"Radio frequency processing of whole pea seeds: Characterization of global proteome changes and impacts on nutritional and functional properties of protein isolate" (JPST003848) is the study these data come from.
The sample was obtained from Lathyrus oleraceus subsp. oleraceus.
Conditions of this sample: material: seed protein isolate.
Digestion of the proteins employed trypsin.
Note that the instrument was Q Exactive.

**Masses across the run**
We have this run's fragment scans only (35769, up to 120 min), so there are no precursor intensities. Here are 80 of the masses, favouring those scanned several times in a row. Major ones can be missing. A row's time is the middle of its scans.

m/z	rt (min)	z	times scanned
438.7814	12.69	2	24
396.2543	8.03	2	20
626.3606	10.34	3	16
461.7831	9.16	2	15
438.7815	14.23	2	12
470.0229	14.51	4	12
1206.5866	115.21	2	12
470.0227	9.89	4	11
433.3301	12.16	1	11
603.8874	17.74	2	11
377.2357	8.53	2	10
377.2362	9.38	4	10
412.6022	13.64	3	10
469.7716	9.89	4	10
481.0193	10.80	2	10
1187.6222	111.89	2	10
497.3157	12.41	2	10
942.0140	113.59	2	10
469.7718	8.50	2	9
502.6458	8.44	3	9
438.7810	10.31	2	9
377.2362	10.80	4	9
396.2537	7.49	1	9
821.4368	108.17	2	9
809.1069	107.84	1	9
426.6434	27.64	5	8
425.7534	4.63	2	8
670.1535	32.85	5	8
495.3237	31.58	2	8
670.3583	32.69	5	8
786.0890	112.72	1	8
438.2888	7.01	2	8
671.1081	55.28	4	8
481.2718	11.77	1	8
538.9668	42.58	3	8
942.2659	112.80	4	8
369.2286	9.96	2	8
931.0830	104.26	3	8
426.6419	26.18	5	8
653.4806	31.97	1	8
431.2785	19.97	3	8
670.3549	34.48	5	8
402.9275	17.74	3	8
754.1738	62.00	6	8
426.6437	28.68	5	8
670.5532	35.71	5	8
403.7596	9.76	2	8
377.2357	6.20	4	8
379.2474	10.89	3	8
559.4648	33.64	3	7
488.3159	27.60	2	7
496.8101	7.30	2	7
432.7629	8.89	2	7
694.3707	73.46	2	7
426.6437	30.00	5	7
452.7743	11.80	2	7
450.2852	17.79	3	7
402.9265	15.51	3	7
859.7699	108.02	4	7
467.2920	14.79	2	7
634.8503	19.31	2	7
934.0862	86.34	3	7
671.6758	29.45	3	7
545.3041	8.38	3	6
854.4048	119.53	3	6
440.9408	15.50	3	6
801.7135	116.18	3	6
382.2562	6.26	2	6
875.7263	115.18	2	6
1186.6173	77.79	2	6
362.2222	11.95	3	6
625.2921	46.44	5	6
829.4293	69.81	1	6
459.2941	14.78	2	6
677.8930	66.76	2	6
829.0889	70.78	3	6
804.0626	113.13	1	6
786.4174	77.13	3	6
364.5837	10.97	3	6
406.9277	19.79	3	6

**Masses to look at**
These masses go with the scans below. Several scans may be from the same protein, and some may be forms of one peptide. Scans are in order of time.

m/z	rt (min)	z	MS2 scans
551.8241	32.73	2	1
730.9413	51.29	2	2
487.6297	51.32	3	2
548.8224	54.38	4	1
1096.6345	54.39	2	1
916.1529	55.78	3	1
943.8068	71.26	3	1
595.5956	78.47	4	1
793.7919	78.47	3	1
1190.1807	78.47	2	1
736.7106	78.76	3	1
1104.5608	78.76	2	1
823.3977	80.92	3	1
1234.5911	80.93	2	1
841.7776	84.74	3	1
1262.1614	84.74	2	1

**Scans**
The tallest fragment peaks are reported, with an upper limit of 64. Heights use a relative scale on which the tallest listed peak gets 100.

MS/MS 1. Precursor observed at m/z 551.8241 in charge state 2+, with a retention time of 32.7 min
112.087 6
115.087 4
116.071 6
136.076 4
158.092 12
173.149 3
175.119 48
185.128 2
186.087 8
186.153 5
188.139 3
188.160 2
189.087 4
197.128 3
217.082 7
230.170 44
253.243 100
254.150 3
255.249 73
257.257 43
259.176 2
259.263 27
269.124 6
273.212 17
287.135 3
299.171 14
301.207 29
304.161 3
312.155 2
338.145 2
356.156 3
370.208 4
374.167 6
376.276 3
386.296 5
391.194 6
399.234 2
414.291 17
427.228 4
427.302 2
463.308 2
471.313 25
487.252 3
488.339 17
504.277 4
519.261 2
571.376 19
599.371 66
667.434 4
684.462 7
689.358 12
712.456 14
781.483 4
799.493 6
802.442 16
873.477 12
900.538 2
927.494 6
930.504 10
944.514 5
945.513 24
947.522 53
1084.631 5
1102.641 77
Top hit: [TMT6plex]-ALGQISER
Confidence: 99%
Fragment ions:
| m/z | ion |
|---|---|
| 112.087 | Imm-R-NH3 |
| 158.092 | y1-NH3 |
| 175.119 | y1 |
| 230.170 | intact tag |
| 273.212 | a1 |
| 287.135 | y2-NH3 |
| 299.171 | int(LGQ) |
| 301.207 | b1 |
| 304.161 | y2 |
| 374.167 | y3-NH3 |
| 386.296 | a2 |
| 391.194 | y3 |
| 414.291 | b2 |
| 471.313 | b3 |
| 487.252 | y4-NH3 |
| 504.277 | y4 |
| 571.376 | a4 |
| 599.371 | b4 |
| 684.462 | a5 |
| 689.358 | y6 |
| 712.456 | b5 |
| 781.483 | b6-H2O |
| 799.493 | b6 |
| 802.442 | y7 |
| 1102.641 | precursor |

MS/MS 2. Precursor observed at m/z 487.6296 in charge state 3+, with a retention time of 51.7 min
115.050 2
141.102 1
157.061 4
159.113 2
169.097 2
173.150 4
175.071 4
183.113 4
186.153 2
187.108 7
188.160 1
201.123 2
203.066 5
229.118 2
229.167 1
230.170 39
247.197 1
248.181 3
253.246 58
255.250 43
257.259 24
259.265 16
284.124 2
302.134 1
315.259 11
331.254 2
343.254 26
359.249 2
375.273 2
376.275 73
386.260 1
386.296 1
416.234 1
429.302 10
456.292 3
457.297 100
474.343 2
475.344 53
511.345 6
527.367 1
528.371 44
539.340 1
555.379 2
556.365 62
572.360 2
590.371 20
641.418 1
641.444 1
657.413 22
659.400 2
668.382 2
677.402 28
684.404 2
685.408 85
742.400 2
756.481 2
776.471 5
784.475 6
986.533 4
Top hit: [TMT6plex]-LNVEVSDVK[TMT6plex]
Confidence: 99%
Fragment ions:
| m/z | ion |
|---|---|
| 159.113 | int(VS-CO) |
| 169.097 | int(VS-H2O) |
| 175.071 | int(SD-CO) |
| 187.108 | int(VS) |
| 201.123 | int(VE-CO) |
| 203.066 | int(SD) |
| 229.118 | int(VE) |
| 230.170 | intact tag |
| 284.124 | int(VSD-H2O) |
| 302.134 | int(VSD) |
| 315.259 | a1 |
| 343.254 | b1 |
| 359.249 | y1-NH3 |
| 376.275 | y1 |
| 429.302 | a2 |
| 457.297 | b2 |
| 475.344 | y2 |
| 528.371 | a3 |
| 539.340 | b3-NH3 |
| 556.365 | b3 |
| 572.360 | y3-H2O |
| 590.371 | y3 |
| 657.413 | a4 |
| 668.382 | b4-NH3 |
| 677.402 | y4 |
| 685.408 | b4 |
| 756.481 | a5 |
| 776.471 | y5 |
| 784.475 | b5 |
| 986.533 | b7 |

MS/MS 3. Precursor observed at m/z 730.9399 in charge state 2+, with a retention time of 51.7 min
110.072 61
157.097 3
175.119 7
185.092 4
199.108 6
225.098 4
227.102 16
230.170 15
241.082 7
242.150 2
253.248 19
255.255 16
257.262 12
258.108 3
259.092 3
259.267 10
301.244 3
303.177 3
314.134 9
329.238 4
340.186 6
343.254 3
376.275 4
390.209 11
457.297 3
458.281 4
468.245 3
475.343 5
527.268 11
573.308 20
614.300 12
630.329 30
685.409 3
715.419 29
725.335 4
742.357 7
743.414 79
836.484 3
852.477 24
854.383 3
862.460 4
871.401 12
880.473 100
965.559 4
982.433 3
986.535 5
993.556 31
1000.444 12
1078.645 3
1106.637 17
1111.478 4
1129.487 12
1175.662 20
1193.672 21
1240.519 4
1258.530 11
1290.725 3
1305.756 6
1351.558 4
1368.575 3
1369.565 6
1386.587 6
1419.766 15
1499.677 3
Same neutral mass as scan 2, in a different charge state and at about the same time. The peaks in common include scan 2's b1, b2, b4, b7, y1 and y2.
Top hit: [TMT6plex]-LNVEVSDVK[TMT6plex]
Confidence: 90%
Fragment ions:
| m/z | ion |
|---|---|
| 230.170 | intact tag |
| 343.254 | b1 |
| 376.275 | y1 |
| 457.297 | b2 |
| 475.343 | y2 |
| 685.409 | b4 |
| 986.535 | b7 |
Likely interfering peptide: [TMT6plex]-VEDGLHIISPELQEEEEQSHSQR/4 at m/z 730.36, with y1 175.119, y2 303.177, y3 390.209, b2 458.281, y4 527.268, b3 573.308, y5 614.300, b4 630.329, y6 742.357, b5 743.414, y7 871.401, b6 880.473, b7 993.556, y8 1000.444, b8 1106.637, y9 1129.487, b9 1193.672, y10 1258.530, b10 1290.725, y11 1386.587, b11 1419.766, y12 1499.677

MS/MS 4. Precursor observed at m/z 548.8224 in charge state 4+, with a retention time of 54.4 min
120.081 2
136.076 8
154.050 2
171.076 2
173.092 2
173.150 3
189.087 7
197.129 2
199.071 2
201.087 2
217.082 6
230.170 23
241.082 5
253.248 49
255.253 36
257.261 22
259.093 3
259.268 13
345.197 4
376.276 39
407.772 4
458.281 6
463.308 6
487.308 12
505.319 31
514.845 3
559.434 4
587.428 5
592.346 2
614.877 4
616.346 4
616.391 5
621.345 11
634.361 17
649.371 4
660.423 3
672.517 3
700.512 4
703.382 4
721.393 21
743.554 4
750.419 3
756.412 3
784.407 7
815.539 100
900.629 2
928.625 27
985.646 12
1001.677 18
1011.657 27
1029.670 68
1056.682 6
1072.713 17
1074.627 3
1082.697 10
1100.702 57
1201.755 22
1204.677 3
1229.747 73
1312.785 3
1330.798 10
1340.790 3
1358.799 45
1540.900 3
Top hit: [TMT6plex]-K[TMT6plex]LDLTAEELSEEK[TMT6plex]
Confidence: 99%
Fragment ions:
| m/z | ion |
|---|---|
| 173.092 | int(TA) |
| 189.087 | int(SE-CO) |
| 199.071 | int(SE-H2O) |
| 201.087 | int(AE) |
| 217.082 | int(SE) |
| 230.170 | intact tag |
| 241.082 | int(EE-H2O) |
| 259.093 | int(EE) |
| 376.276 | y1 |
| 487.308 | y2-H2O |
| 505.319 | y2 |
| 559.434 | a1 |
| 587.428 | b1 |
| 616.346 | y3-H2O |
| 634.361 | y3 |
| 672.517 | a2 |
| 700.512 | b2 |
| 703.382 | y4-H2O |
| 721.393 | y4 |
| 815.539 | b3 |
| 900.629 | a4 |
| 928.625 | b4 |
| 1001.677 | a5 |
| 1011.657 | b5-H2O |
| 1029.670 | b5 |
| 1072.713 | a6 |
| 1082.697 | b6-H2O |
| 1100.702 | b6 |
| 1201.755 | a7 |
| 1229.747 | b7 |
| 1330.798 | a8 |
| 1340.790 | b8-H2O |
| 1358.799 | b8 |
| 1540.900 | b10-H2O |

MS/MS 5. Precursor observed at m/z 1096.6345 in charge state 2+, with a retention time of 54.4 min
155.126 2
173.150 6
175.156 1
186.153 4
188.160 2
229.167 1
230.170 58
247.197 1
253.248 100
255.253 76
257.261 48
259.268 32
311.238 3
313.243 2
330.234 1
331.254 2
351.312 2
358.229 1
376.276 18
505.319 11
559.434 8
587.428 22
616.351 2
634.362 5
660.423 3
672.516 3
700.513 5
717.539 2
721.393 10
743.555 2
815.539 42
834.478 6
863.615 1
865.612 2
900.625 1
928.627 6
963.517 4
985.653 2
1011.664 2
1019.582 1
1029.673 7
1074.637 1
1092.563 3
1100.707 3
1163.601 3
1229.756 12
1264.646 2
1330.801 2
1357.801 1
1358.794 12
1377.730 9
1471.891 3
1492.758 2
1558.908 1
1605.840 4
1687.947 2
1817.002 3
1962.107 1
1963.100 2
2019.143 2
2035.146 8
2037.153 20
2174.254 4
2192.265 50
Same neutral mass as scan 4, at another charge and at about the same time. Recurring here: scan 4's b5, b6, b7, b8, y1, y2, y3 and y4.
Top hit: [TMT6plex]-K[TMT6plex]LDLTAEELSEEK[TMT6plex]
Confidence: 99%
Fragment ions:
| m/z | ion |
|---|---|
| 230.170 | intact tag |
| 376.276 | y1 |
| 505.319 | y2 |
| 559.434 | a1 |
| 587.428 | b1 |
| 616.351 | y3-H2O |
| 634.362 | y3 |
| 672.516 | a2 |
| 700.513 | b2 |
| 721.393 | y4 |
| 815.539 | b3 |
| 834.478 | y5 |
| 900.625 | a4 |
| 928.627 | b4 |
| 963.517 | y6 |
| 1011.664 | b5-H2O |
| 1029.673 | b5 |
| 1092.563 | y7 |
| 1100.707 | b6 |
| 1163.601 | y8 |
| 1229.756 | b7 |
| 1264.646 | y9 |
| 1330.801 | a8 |
| 1358.794 | b8 |
| 1377.730 | y10 |
| 1471.891 | b9 |
| 1492.758 | y11 |
| 1558.908 | b10 |
| 1605.840 | y12 |
| 1687.947 | b11 |
| 1817.002 | b12 |
| 2192.265 | precursor |

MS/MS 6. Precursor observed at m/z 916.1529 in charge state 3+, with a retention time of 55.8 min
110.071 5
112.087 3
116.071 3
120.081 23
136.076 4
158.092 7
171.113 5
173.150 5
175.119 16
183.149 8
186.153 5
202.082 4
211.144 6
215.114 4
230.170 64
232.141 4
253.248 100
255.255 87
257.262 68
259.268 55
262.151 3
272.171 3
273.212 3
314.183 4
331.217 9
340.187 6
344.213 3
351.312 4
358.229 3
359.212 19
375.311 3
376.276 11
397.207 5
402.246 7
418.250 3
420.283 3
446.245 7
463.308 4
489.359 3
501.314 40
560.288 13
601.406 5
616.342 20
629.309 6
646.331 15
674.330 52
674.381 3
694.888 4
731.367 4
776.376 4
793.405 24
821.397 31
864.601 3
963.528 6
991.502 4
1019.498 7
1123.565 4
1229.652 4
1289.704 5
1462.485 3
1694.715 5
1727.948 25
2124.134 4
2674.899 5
Top hit: [TMT6plex]-ESNNFPTPLEVSNK[TMT6plex]DDVAVGR
Confidence: 99%
Fragment ions:
| m/z | ion |
|---|---|
| 112.087 | Imm-R-NH3 |
| 120.081 | Imm-F |
| 158.092 | y1-NH3 |
| 175.119 | y1 |
| 215.114 | y2-NH3 |
| 230.170 | intact tag |
| 232.141 | y2 |
| 314.183 | y3-NH3 |
| 331.217 | a1 |
| 340.187 | int(PLE) |
| 359.212 | b1 |
| 402.246 | y4 |
| 418.250 | a2 |
| 446.245 | b2 |
| 501.314 | y5 |
| 560.288 | b3 |
| 616.342 | y6 |
| 646.331 | a4 |
| 674.330 | b4 |
| 694.888 | y11(2+) |
| 731.367 | y7 |
| 793.405 | a5 |
| 821.397 | b5 |
| 963.528 | y16(2+) |
| 991.502 | a7 |
| 1019.498 | b7 |
| 1123.565 | b16(2+) |
| 1289.704 | y10 |
| 1727.948 | y14 |

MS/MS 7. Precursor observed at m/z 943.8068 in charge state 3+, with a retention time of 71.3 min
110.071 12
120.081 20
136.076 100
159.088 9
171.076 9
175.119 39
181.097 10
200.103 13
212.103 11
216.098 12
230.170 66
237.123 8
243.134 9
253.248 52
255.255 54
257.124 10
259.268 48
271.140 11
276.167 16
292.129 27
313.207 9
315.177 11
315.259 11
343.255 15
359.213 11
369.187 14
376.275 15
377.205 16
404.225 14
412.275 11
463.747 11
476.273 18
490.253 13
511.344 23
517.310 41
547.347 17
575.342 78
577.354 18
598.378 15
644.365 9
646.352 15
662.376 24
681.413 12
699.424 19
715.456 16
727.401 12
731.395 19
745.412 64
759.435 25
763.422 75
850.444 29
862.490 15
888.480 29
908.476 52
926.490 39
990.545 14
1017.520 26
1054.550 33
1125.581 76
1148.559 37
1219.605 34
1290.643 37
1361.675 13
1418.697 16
Top hit: [TMT6plex]-M[Oxidation]VVSTYQAASGAGAAAMEELELQTR
Confidence: 99%
Fragment ions:
| m/z | ion |
|---|---|
| 136.076 | Imm-Y |
| 175.119 | y1 |
| 200.103 | int(QA) |
| 216.098 | int(ASG) |
| 230.170 | intact tag |
| 243.134 | int(EL) |
| 257.124 | int(GAGA) |
| 271.140 | int(QAA) |
| 276.167 | y2 |
| 292.129 | int(YQ) |
| 377.205 | b1 |
| 404.225 | y3 |
| 412.275 | b2-CH4SO |
| 476.273 | b2 |
| 511.344 | b3-CH4SO |
| 517.310 | y4 |
| 547.347 | a3 |
| 575.342 | b3 |
| 598.378 | b4-CH4SO |
| 644.365 | b4-H2O |
| 646.352 | y5 |
| 662.376 | b4 |
| 699.424 | b5-CH4SO |
| 745.412 | b5-H2O |
| 759.435 | y6 |
| 763.422 | b5 |
| 862.490 | b6-CH4SO |
| 888.480 | y7 |
| 908.476 | b6-H2O |
| 926.490 | b6 |
| 990.545 | b7-CH4SO |
| 1017.520 | y8 |
| 1054.550 | b7 |
| 1125.581 | b8 |
| 1148.559 | y9 |
| 1219.605 | y10 |
| 1290.643 | y11 |
| 1361.675 | y12 |
| 1418.697 | y13 |

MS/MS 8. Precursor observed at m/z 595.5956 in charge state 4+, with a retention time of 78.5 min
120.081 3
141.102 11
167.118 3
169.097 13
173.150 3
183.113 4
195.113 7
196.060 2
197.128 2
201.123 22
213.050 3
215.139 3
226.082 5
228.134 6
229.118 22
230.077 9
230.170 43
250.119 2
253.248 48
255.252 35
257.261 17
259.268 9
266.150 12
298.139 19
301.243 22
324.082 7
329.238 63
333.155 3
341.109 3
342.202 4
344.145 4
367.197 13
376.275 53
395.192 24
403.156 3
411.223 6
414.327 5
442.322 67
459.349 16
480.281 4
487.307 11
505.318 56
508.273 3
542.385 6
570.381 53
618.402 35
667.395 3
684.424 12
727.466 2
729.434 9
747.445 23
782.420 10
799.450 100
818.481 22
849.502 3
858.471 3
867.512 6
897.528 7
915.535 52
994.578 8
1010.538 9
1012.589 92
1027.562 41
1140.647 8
Top hit: [TMT6plex]-VLQNDIDLLNPPAELEK[TMT6plex]
Confidence: 99%
Fragment ions:
| m/z | ion |
|---|---|
| 141.102 | int(PA-CO) |
| 167.118 | int(PP-CO) |
| 169.097 | int(PA) |
| 195.113 | int(PP) |
| 201.123 | int(DI-CO) |
| 228.134 | int(LN) |
| 229.118 | int(DI) |
| 230.077 | int(ND) |
| 230.170 | intact tag |
| 266.150 | int(PPA) |
| 298.139 | int(PAE) |
| 301.243 | a1 |
| 329.238 | b1 |
| 342.202 | int(IDL) |
| 344.145 | int(DID) |
| 376.275 | y1 |
| 395.192 | int(PPAE) |
| 411.223 | int(PAEL) |
| 414.327 | a2 |
| 442.322 | b2 |
| 487.307 | y2-H2O |
| 505.318 | y2 |
| 508.273 | int(PPAEL) |
| 542.385 | a3 |
| 570.381 | b3 |
| 618.402 | y3 |
| 667.395 | b4-NH3 |
| 684.424 | b4 |
| 729.434 | y4-H2O |
| 747.445 | y4 |
| 782.420 | b5-NH3 |
| 799.450 | b5 |
| 818.481 | y5 |
| 897.528 | y6-H2O |
| 915.535 | y6 |
| 994.578 | y7-H2O |
| 1010.538 | b7-NH3 |
| 1012.589 | y7 |
| 1027.562 | b7 |
| 1140.647 | b8 |

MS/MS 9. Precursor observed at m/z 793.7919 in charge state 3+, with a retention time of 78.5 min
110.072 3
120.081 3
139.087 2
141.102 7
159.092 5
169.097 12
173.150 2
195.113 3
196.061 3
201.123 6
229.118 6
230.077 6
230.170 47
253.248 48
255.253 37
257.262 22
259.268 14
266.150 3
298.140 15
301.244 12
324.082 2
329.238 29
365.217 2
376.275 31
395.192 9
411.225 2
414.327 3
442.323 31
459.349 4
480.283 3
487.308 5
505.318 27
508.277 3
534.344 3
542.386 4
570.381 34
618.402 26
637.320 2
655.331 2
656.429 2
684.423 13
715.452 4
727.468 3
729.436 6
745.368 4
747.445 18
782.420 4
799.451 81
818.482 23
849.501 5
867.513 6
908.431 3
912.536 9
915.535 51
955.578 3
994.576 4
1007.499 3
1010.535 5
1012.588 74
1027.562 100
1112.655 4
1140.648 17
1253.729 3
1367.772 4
The same neutral mass as scan 8, at another charge and at about the same time. Recurring here: that scan's b8, y1, y2, y3, y4, y5, y6 and y7.
Top hit: [TMT6plex]-VLQNDIDLLNPPAELEK[TMT6plex]
Confidence: 99%
Fragment ions:
| m/z | ion |
|---|---|
| 141.102 | int(PA-CO) |
| 169.097 | int(PA) |
| 195.113 | int(PP) |
| 201.123 | int(DI-CO) |
| 229.118 | int(DI) |
| 230.077 | int(ND) |
| 230.170 | intact tag |
| 266.150 | int(PPA) |
| 298.140 | int(PAE) |
| 301.244 | a1 |
| 329.238 | b1 |
| 365.217 | y4-H2O(2+) |
| 376.275 | y1 |
| 395.192 | int(PPAE) |
| 411.225 | int(PAEL) |
| 414.327 | a2 |
| 442.323 | b2 |
| 487.308 | y2-H2O |
| 505.318 | y2 |
| 508.277 | int(PPAEL) |
| 542.386 | a3 |
| 570.381 | b3 |
| 618.402 | y3 |
| 637.320 | int(PPAELE) |
| 656.429 | a4 |
| 684.423 | b4 |
| 729.436 | y4-H2O |
| 747.445 | y4 |
| 782.420 | b5-NH3 |
| 799.451 | b5 |
| 818.482 | y5 |
| 912.536 | b6 |
| 915.535 | y6 |
| 994.576 | y7-H2O |
| 1010.535 | b7-NH3 |
| 1012.588 | y7 |
| 1027.562 | b7 |
| 1112.655 | a8 |
| 1140.648 | b8 |
| 1253.729 | b9 |
| 1367.772 | b10 |

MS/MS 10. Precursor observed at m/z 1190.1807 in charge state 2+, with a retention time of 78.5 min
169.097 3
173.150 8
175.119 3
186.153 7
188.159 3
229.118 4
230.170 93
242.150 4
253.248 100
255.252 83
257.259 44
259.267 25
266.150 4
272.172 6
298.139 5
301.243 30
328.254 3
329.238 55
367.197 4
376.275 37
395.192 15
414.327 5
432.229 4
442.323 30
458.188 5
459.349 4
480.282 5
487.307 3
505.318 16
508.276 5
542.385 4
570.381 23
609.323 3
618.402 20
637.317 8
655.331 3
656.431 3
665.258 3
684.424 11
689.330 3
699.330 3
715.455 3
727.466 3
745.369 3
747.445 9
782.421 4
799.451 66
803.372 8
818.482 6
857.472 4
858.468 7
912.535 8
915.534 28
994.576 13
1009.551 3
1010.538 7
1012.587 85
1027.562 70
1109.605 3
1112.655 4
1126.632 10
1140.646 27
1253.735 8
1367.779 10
Same neutral mass as scan 8, in a different charge state and at about the same time. Shared peaks include scan 8's b8, y1, y2, y3, y4, y5, y6 and y7.
Top hit: [TMT6plex]-VLQNDIDLLNPPAELEK[TMT6plex]
Confidence: 99%
Fragment ions:
| m/z | ion |
|---|---|
| 169.097 | int(PA) |
| 229.118 | int(DI) |
| 230.170 | intact tag |
| 242.150 | int(LQ) |
| 266.150 | int(PPA) |
| 298.139 | int(PAE) |
| 301.243 | a1 |
| 329.238 | b1 |
| 376.275 | y1 |
| 395.192 | int(PPAE) |
| 414.327 | a2 |
| 442.323 | b2 |
| 458.188 | int(NDID) |
| 487.307 | y2-H2O |
| 505.318 | y2 |
| 508.276 | int(PPAEL) |
| 542.385 | a3 |
| 570.381 | b3 |
| 618.402 | y3 |
| 637.317 | int(PPAELE) |
| 656.431 | a4 |
| 684.424 | b4 |
| 747.445 | y4 |
| 782.421 | b5-NH3 |
| 799.451 | b5 |
| 818.482 | y5 |
| 912.535 | b6 |
| 915.534 | y6 |
| 994.576 | y7-H2O |
| 1009.551 | b7-H2O |
| 1010.538 | b7-NH3 |
| 1012.587 | y7 |
| 1027.562 | b7 |
| 1109.605 | y8-NH3 |
| 1112.655 | a8 |
| 1126.632 | y8 |
| 1140.646 | b8 |
| 1253.735 | b9 |
| 1367.779 | b10 |

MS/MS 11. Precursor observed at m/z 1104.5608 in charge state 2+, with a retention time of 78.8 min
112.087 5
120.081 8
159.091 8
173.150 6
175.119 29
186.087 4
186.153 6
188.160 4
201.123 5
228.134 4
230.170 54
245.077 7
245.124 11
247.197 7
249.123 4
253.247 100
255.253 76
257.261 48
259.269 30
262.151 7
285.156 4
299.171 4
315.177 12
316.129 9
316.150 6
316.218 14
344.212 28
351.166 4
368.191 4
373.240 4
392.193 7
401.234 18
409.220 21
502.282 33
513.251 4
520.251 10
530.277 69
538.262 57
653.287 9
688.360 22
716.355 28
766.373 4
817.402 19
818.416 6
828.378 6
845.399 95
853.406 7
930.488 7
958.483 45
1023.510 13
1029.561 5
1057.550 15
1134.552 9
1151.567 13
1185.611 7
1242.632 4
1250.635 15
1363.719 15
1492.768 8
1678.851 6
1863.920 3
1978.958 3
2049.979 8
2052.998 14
Top hit: [TMT6plex]-NGEWEIVQGLSIDEFSR
Confidence: 99%
Fragment ions:
| m/z | ion |
|---|---|
| 112.087 | Imm-R-NH3 |
| 120.081 | Imm-F |
| 159.091 | Imm-W |
| 175.119 | y1 |
| 186.087 | int(QG) |
| 201.123 | int(LS) |
| 228.134 | int(VQ) |
| 230.170 | intact tag |
| 245.077 | int(DE) |
| 245.124 | y2-NH3 |
| 262.151 | y2 |
| 285.156 | int(VQG) |
| 299.171 | int(QGL) |
| 316.129 | int(EW) |
| 316.150 | int(SID) |
| 316.218 | a1 |
| 344.212 | b1 |
| 373.240 | a2 |
| 392.193 | y3-NH3 |
| 401.234 | b2 |
| 409.220 | y3 |
| 502.282 | a3 |
| 513.251 | b3-NH3 |
| 520.251 | y4-H2O |
| 530.277 | b3 |
| 538.262 | y4 |
| 653.287 | y5 |
| 688.360 | a4 |
| 716.355 | b4 |
| 766.373 | y6 |
| 817.402 | a5 |
| 828.378 | b5-NH3 |
| 845.399 | b5 |
| 853.406 | y7 |
| 930.488 | a6 |
| 958.483 | b6 |
| 1023.510 | y9 |
| 1029.561 | a7 |
| 1057.550 | b7 |
| 1134.552 | y10-NH3 |
| 1151.567 | y10 |
| 1185.611 | b8 |
| 1242.632 | b9 |
| 1250.635 | y11 |
| 1363.719 | y12 |
| 1492.768 | y13 |
| 1678.851 | y14 |

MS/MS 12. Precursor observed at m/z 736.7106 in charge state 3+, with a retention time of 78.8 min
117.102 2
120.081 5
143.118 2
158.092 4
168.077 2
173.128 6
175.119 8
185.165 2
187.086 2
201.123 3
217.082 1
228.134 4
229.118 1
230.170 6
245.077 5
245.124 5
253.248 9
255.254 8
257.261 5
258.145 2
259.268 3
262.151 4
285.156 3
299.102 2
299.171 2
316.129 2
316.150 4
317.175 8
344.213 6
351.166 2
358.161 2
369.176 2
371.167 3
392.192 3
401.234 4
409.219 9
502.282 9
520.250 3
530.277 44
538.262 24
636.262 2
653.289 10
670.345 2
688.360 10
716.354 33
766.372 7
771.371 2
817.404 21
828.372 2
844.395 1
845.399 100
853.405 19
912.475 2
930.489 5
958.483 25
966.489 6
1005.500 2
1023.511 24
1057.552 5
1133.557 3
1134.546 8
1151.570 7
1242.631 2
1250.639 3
The same neutral mass as scan 11, in a different charge state and at about the same time. The peaks in common include scan 11's y3, y4, y5, y6, y7, y9, y10 and y11.
Top hit: [TMT6plex]-NGEWEIVQGLSIDEFSR
Confidence: 99%
Fragment ions:
| m/z | ion |
|---|---|
| 120.081 | Imm-F |
| 158.092 | y1-NH3 |
| 173.128 | int(LS-CO) |
| 175.119 | y1 |
| 201.123 | int(LS) |
| 217.082 | int(DE-CO) |
| 228.134 | int(VQ) |
| 229.118 | int(ID) |
| 230.170 | intact tag |
| 245.077 | int(DE) |
| 245.124 | y2-NH3 |
| 258.145 | int(GLS) |
| 262.151 | y2 |
| 285.156 | int(VQG) |
| 299.171 | int(QGL) |
| 316.129 | int(EW) |
| 316.150 | int(SID) |
| 344.213 | b1 |
| 358.161 | int(IDE) |
| 392.192 | y3-NH3 |
| 401.234 | b2 |
| 409.219 | y3 |
| 502.282 | a3 |
| 520.250 | y4-H2O |
| 530.277 | b3 |
| 538.262 | y4 |
| 636.262 | y5-NH3 |
| 653.289 | y5 |
| 688.360 | a4 |
| 716.354 | b4 |
| 766.372 | y6 |
| 817.404 | a5 |
| 828.372 | b5-NH3 |
| 845.399 | b5 |
| 853.405 | y7 |
| 930.489 | a6 |
| 958.483 | b6 |
| 966.489 | y8 |
| 1005.500 | y9-H2O |
| 1023.511 | y9 |
| 1057.552 | b7 |
| 1133.557 | y10-H2O |
| 1134.546 | y10-NH3 |
| 1151.570 | y10 |
| 1242.631 | b9 |
| 1250.639 | y11 |

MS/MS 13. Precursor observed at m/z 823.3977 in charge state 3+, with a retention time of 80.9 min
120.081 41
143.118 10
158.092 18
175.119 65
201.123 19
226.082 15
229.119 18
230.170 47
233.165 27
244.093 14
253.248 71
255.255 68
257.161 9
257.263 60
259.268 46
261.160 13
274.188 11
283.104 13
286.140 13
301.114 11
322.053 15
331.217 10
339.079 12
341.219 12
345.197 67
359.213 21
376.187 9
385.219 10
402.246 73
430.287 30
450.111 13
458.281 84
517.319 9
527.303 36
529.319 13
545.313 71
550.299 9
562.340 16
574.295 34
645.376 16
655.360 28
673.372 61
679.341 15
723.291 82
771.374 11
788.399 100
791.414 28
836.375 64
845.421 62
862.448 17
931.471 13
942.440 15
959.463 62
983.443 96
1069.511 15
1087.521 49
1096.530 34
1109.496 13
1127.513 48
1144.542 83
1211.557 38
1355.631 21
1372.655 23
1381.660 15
Top hit: [+229.1629]-DLSQDGNQGLDIFIC[+45.9877]GDQVR
Confidence: 90%
Fragment ions:
| m/z | ion |
|---|---|
| 120.081 | Imm-F |
| 158.092 | y1-NH3 |
| 175.119 | y1 |
| 201.123 | int(LS) |
| 229.119 | int(LD) |
| 230.170 | intact tag |
| 233.165 | int(IF-CO) |
| 244.093 | int(QD) |
| 257.161 | y2-NH3 |
| 261.160 | int(IF) |
| 274.188 | y2 |
| 286.140 | int(GLD) |
| 301.114 | int(QDG) |
| 322.053 | int(C[+45.9877]GD) |
| 345.197 | b1 |
| 376.187 | int(DIF) |
| 385.219 | y3-NH3 |
| 402.246 | y3 |
| 430.287 | a2 |
| 450.111 | int(C[+45.9877]GDQ) |
| 458.281 | b2 |
| 517.319 | a3 |
| 527.303 | b3-H2O |
| 545.313 | b3 |
| 574.295 | y5 |
| 645.376 | a4 |
| 655.360 | b4-H2O |
| 673.372 | b4 |
| 723.291 | y6 |
| 771.374 | b5-NH3 |
| 788.399 | b5 |
| 836.375 | y7 |
| 845.421 | b6 |
| 931.471 | a7 |
| 942.440 | b7-NH3 |
| 959.463 | b7 |
| 983.443 | y8 |
| 1069.511 | b8-H2O |
| 1087.521 | b8 |
| 1096.530 | y9 |
| 1127.513 | b9-NH3 |
| 1144.542 | b9 |
| 1211.557 | y10 |
| 1355.631 | b11-NH3 |
| 1372.655 | b11 |
| 1381.660 | y12 |

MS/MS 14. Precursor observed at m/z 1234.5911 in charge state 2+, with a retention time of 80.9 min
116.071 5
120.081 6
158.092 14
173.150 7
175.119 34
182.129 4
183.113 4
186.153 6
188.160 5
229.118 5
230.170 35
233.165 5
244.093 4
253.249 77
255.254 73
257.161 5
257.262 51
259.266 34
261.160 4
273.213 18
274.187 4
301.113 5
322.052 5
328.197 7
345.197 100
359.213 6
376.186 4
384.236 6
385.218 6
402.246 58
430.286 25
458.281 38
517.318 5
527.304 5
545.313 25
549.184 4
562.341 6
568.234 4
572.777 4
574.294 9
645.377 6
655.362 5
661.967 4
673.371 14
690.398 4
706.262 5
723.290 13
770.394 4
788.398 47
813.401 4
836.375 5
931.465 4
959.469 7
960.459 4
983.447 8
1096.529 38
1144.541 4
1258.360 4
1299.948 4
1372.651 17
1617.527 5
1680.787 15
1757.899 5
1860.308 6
The same neutral mass as scan 13, in a different charge state and at about the same time. The peaks in common include that scan's y1, y2, y3, y5, y6, y7, y8 and y9.
Top hit: [+229.1629]-DLSQDGNQGLDIFIC[+45.9877]GDQVR
Confidence: 90%
Fragment ions:
| m/z | ion |
|---|---|
| 120.081 | Imm-F |
| 158.092 | y1-NH3 |
| 175.119 | y1 |
| 229.118 | int(LD) |
| 230.170 | intact tag |
| 233.165 | int(IF-CO) |
| 244.093 | int(QD) |
| 257.161 | y2-NH3 |
| 261.160 | int(IF) |
| 274.187 | y2 |
| 301.113 | int(QDG) |
| 322.052 | int(C[+45.9877]GD) |
| 345.197 | b1 |
| 376.186 | int(DIF) |
| 384.236 | y3-H2O |
| 385.218 | y3-NH3 |
| 402.246 | y3 |
| 430.286 | a2 |
| 458.281 | b2 |
| 517.318 | a3 |
| 527.304 | b3-H2O |
| 545.313 | b3 |
| 574.294 | y5 |
| 645.377 | a4 |
| 655.362 | b4-H2O |
| 673.371 | b4 |
| 706.262 | y6-NH3 |
| 723.290 | y6 |
| 770.394 | b5-H2O |
| 788.398 | b5 |
| 836.375 | y7 |
| 931.465 | a7 |
| 959.469 | b7 |
| 983.447 | y8 |
| 1096.529 | y9 |
| 1144.541 | b9 |
| 1372.651 | b11 |
| 1680.787 | y15 |

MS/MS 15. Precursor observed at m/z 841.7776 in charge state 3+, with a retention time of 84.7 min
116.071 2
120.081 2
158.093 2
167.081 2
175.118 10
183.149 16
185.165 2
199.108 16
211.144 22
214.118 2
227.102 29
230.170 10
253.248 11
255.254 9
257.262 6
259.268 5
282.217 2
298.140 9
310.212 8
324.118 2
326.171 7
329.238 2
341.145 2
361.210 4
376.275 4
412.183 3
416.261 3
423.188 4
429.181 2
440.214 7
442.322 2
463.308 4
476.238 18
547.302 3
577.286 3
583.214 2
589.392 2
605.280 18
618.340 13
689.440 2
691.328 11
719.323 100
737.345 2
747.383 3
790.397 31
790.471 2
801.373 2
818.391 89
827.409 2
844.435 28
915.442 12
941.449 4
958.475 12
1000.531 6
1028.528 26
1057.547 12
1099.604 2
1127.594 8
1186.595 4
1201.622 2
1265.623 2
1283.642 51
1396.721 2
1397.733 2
Top hit: [TMT6plex]-MDENVPLVIPEVNPEAMAGIR
Confidence: 99%
Fragment ions:
| m/z | ion |
|---|---|
| 158.093 | y1-NH3 |
| 175.118 | y1 |
| 183.149 | int(PL-CO) |
| 199.108 | int(PE-CO) |
| 211.144 | int(PL) |
| 214.118 | int(NV) |
| 227.102 | int(PE) |
| 230.170 | intact tag |
| 298.140 | int(PEA) |
| 310.212 | int(VPL) |
| 326.171 | int(PEV) |
| 341.145 | int(NPE) |
| 361.210 | b1 |
| 412.183 | int(NPEA) |
| 416.261 | y4 |
| 429.181 | int(PEAM) |
| 440.214 | int(ENVP) |
| 476.238 | b2 |
| 547.302 | y5 |
| 577.286 | a3 |
| 605.280 | b3 |
| 618.340 | y6 |
| 691.328 | a4 |
| 719.323 | b4 |
| 747.383 | y7 |
| 790.397 | a5 |
| 801.373 | b5-NH3 |
| 818.391 | b5 |
| 827.409 | y8-NH3 |
| 844.435 | y8 |
| 915.442 | b6 |
| 941.449 | y9-NH3 |
| 958.475 | y9 |
| 1000.531 | a7 |
| 1028.528 | b7 |
| 1057.547 | y10 |
| 1099.604 | a8 |
| 1127.594 | b8 |
| 1186.595 | y11 |
| 1265.623 | y12-H2O |
| 1283.642 | y12 |
| 1396.721 | y13 |
| 1397.733 | y13 iso1 |

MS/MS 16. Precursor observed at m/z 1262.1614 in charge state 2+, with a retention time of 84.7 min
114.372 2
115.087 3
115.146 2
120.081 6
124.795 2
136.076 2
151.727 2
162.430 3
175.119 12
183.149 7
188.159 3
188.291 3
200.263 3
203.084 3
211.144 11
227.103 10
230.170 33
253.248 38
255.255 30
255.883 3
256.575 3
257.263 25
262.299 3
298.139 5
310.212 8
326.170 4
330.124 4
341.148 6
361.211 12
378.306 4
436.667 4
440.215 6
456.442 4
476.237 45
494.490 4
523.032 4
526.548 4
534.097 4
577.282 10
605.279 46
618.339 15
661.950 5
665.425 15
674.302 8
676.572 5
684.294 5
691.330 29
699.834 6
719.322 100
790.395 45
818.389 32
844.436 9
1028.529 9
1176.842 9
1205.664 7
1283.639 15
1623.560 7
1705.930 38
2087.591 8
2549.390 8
The same neutral mass as scan 15, at another charge and at about the same time. Shared peaks include that scan's b3, b4, b5, b7, y1, y6, y8 and y12.
Top hit: [TMT6plex]-MDENVPLVIPEVNPEAMAGIR
Confidence: 99%
Fragment ions:
| m/z | ion |
|---|---|
| 175.119 | y1 |
| 183.149 | int(PL-CO) |
| 203.084 | int(AM) |
| 211.144 | int(PL) |
| 227.103 | int(PE) |
| 230.170 | intact tag |
| 298.139 | int(PEA) |
| 310.212 | int(VPL) |
| 326.170 | int(PEV) |
| 341.148 | int(NPE) |
| 361.211 | b1 |
| 440.215 | int(ENVP) |
| 476.237 | b2 |
| 577.282 | a3 |
| 605.279 | b3 |
| 618.339 | y6 |
| 691.330 | a4 |
| 719.322 | b4 |
| 790.395 | a5 |
| 818.389 | b5 |
| 844.436 | y8 |
| 1028.529 | b7 |
| 1283.639 | y12 |
| 1705.930 | y16 |

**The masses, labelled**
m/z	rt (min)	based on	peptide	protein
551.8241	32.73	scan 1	[TMT6plex]-ALGQISER	Malate dehydrogenase (A0A9D5A7Y5)
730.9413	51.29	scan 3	[TMT6plex]-LNVEVSDVK[TMT6plex]	Malate dehydrogenase (A0A9D5A7Y5)
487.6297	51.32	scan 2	[TMT6plex]-LNVEVSDVK[TMT6plex]	Malate dehydrogenase (A0A9D5A7Y5)
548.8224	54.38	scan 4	[TMT6plex]-K[TMT6plex]LDLTAEELSEEK[TMT6plex]	Malate dehydrogenase (A0A9D5A7Y5)
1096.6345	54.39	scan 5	[TMT6plex]-K[TMT6plex]LDLTAEELSEEK[TMT6plex]	Malate dehydrogenase (A0A9D5A7Y5)
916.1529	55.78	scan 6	[TMT6plex]-ESNNFPTPLEVSNK[TMT6plex]DDVAVGR	aspartate-semialdehyde dehydrogenase (A0A9D4VFF3)
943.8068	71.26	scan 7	[TMT6plex]-M[Oxidation]VVSTYQAASGAGAAAMEELELQTR	aspartate-semialdehyde dehydrogenase (A0A9D4VFF3)
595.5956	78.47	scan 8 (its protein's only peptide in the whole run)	[TMT6plex]-VLQNDIDLLNPPAELEK[TMT6plex]	40S ribosomal protein S27 (A0A9D4WGS6) (rests on one peptide)
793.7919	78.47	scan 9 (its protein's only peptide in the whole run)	[TMT6plex]-VLQNDIDLLNPPAELEK[TMT6plex]	40S ribosomal protein S27 (A0A9D4WGS6) (rests on one peptide)
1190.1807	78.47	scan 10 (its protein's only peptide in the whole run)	[TMT6plex]-VLQNDIDLLNPPAELEK[TMT6plex]	40S ribosomal protein S27 (A0A9D4WGS6) (rests on one peptide)
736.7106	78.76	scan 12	[TMT6plex]-NGEWEIVQGLSIDEFSR	Malate dehydrogenase (A0A9D5A7Y5)
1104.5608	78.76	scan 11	[TMT6plex]-NGEWEIVQGLSIDEFSR	Malate dehydrogenase (A0A9D5A7Y5)
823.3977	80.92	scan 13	[+229.1629]-DLSQDGNQGLDIFIC[+45.9877]GDQVR	aspartate-semialdehyde dehydrogenase (A0A9D4VFF3)
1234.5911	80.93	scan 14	[+229.1629]-DLSQDGNQGLDIFIC[+45.9877]GDQVR	aspartate-semialdehyde dehydrogenase (A0A9D4VFF3)
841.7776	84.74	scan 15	[TMT6plex]-MDENVPLVIPEVNPEAMAGIR	aspartate-semialdehyde dehydrogenase (A0A9D4VFF3)
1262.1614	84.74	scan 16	[TMT6plex]-MDENVPLVIPEVNPEAMAGIR	aspartate-semialdehyde dehydrogenase (A0A9D4VFF3)

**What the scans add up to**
- Scans 1, 2, 3, 4, 5, 11 and 12: 4 peptides of Malate dehydrogenase (KIW84_063608, A0A9D5A7Y5). These scans cover residues 164-180, 294-310 and 312-324 of its 332 residues.
- Scans 6, 7, 13, 14, 15 and 16: 4 peptides of aspartate-semialdehyde dehydrogenase (KIW84_070154, A0A9D4VFF3). These scans cover residues 138-158, 193-217, 319-339 and 343-362 of its 377 residues.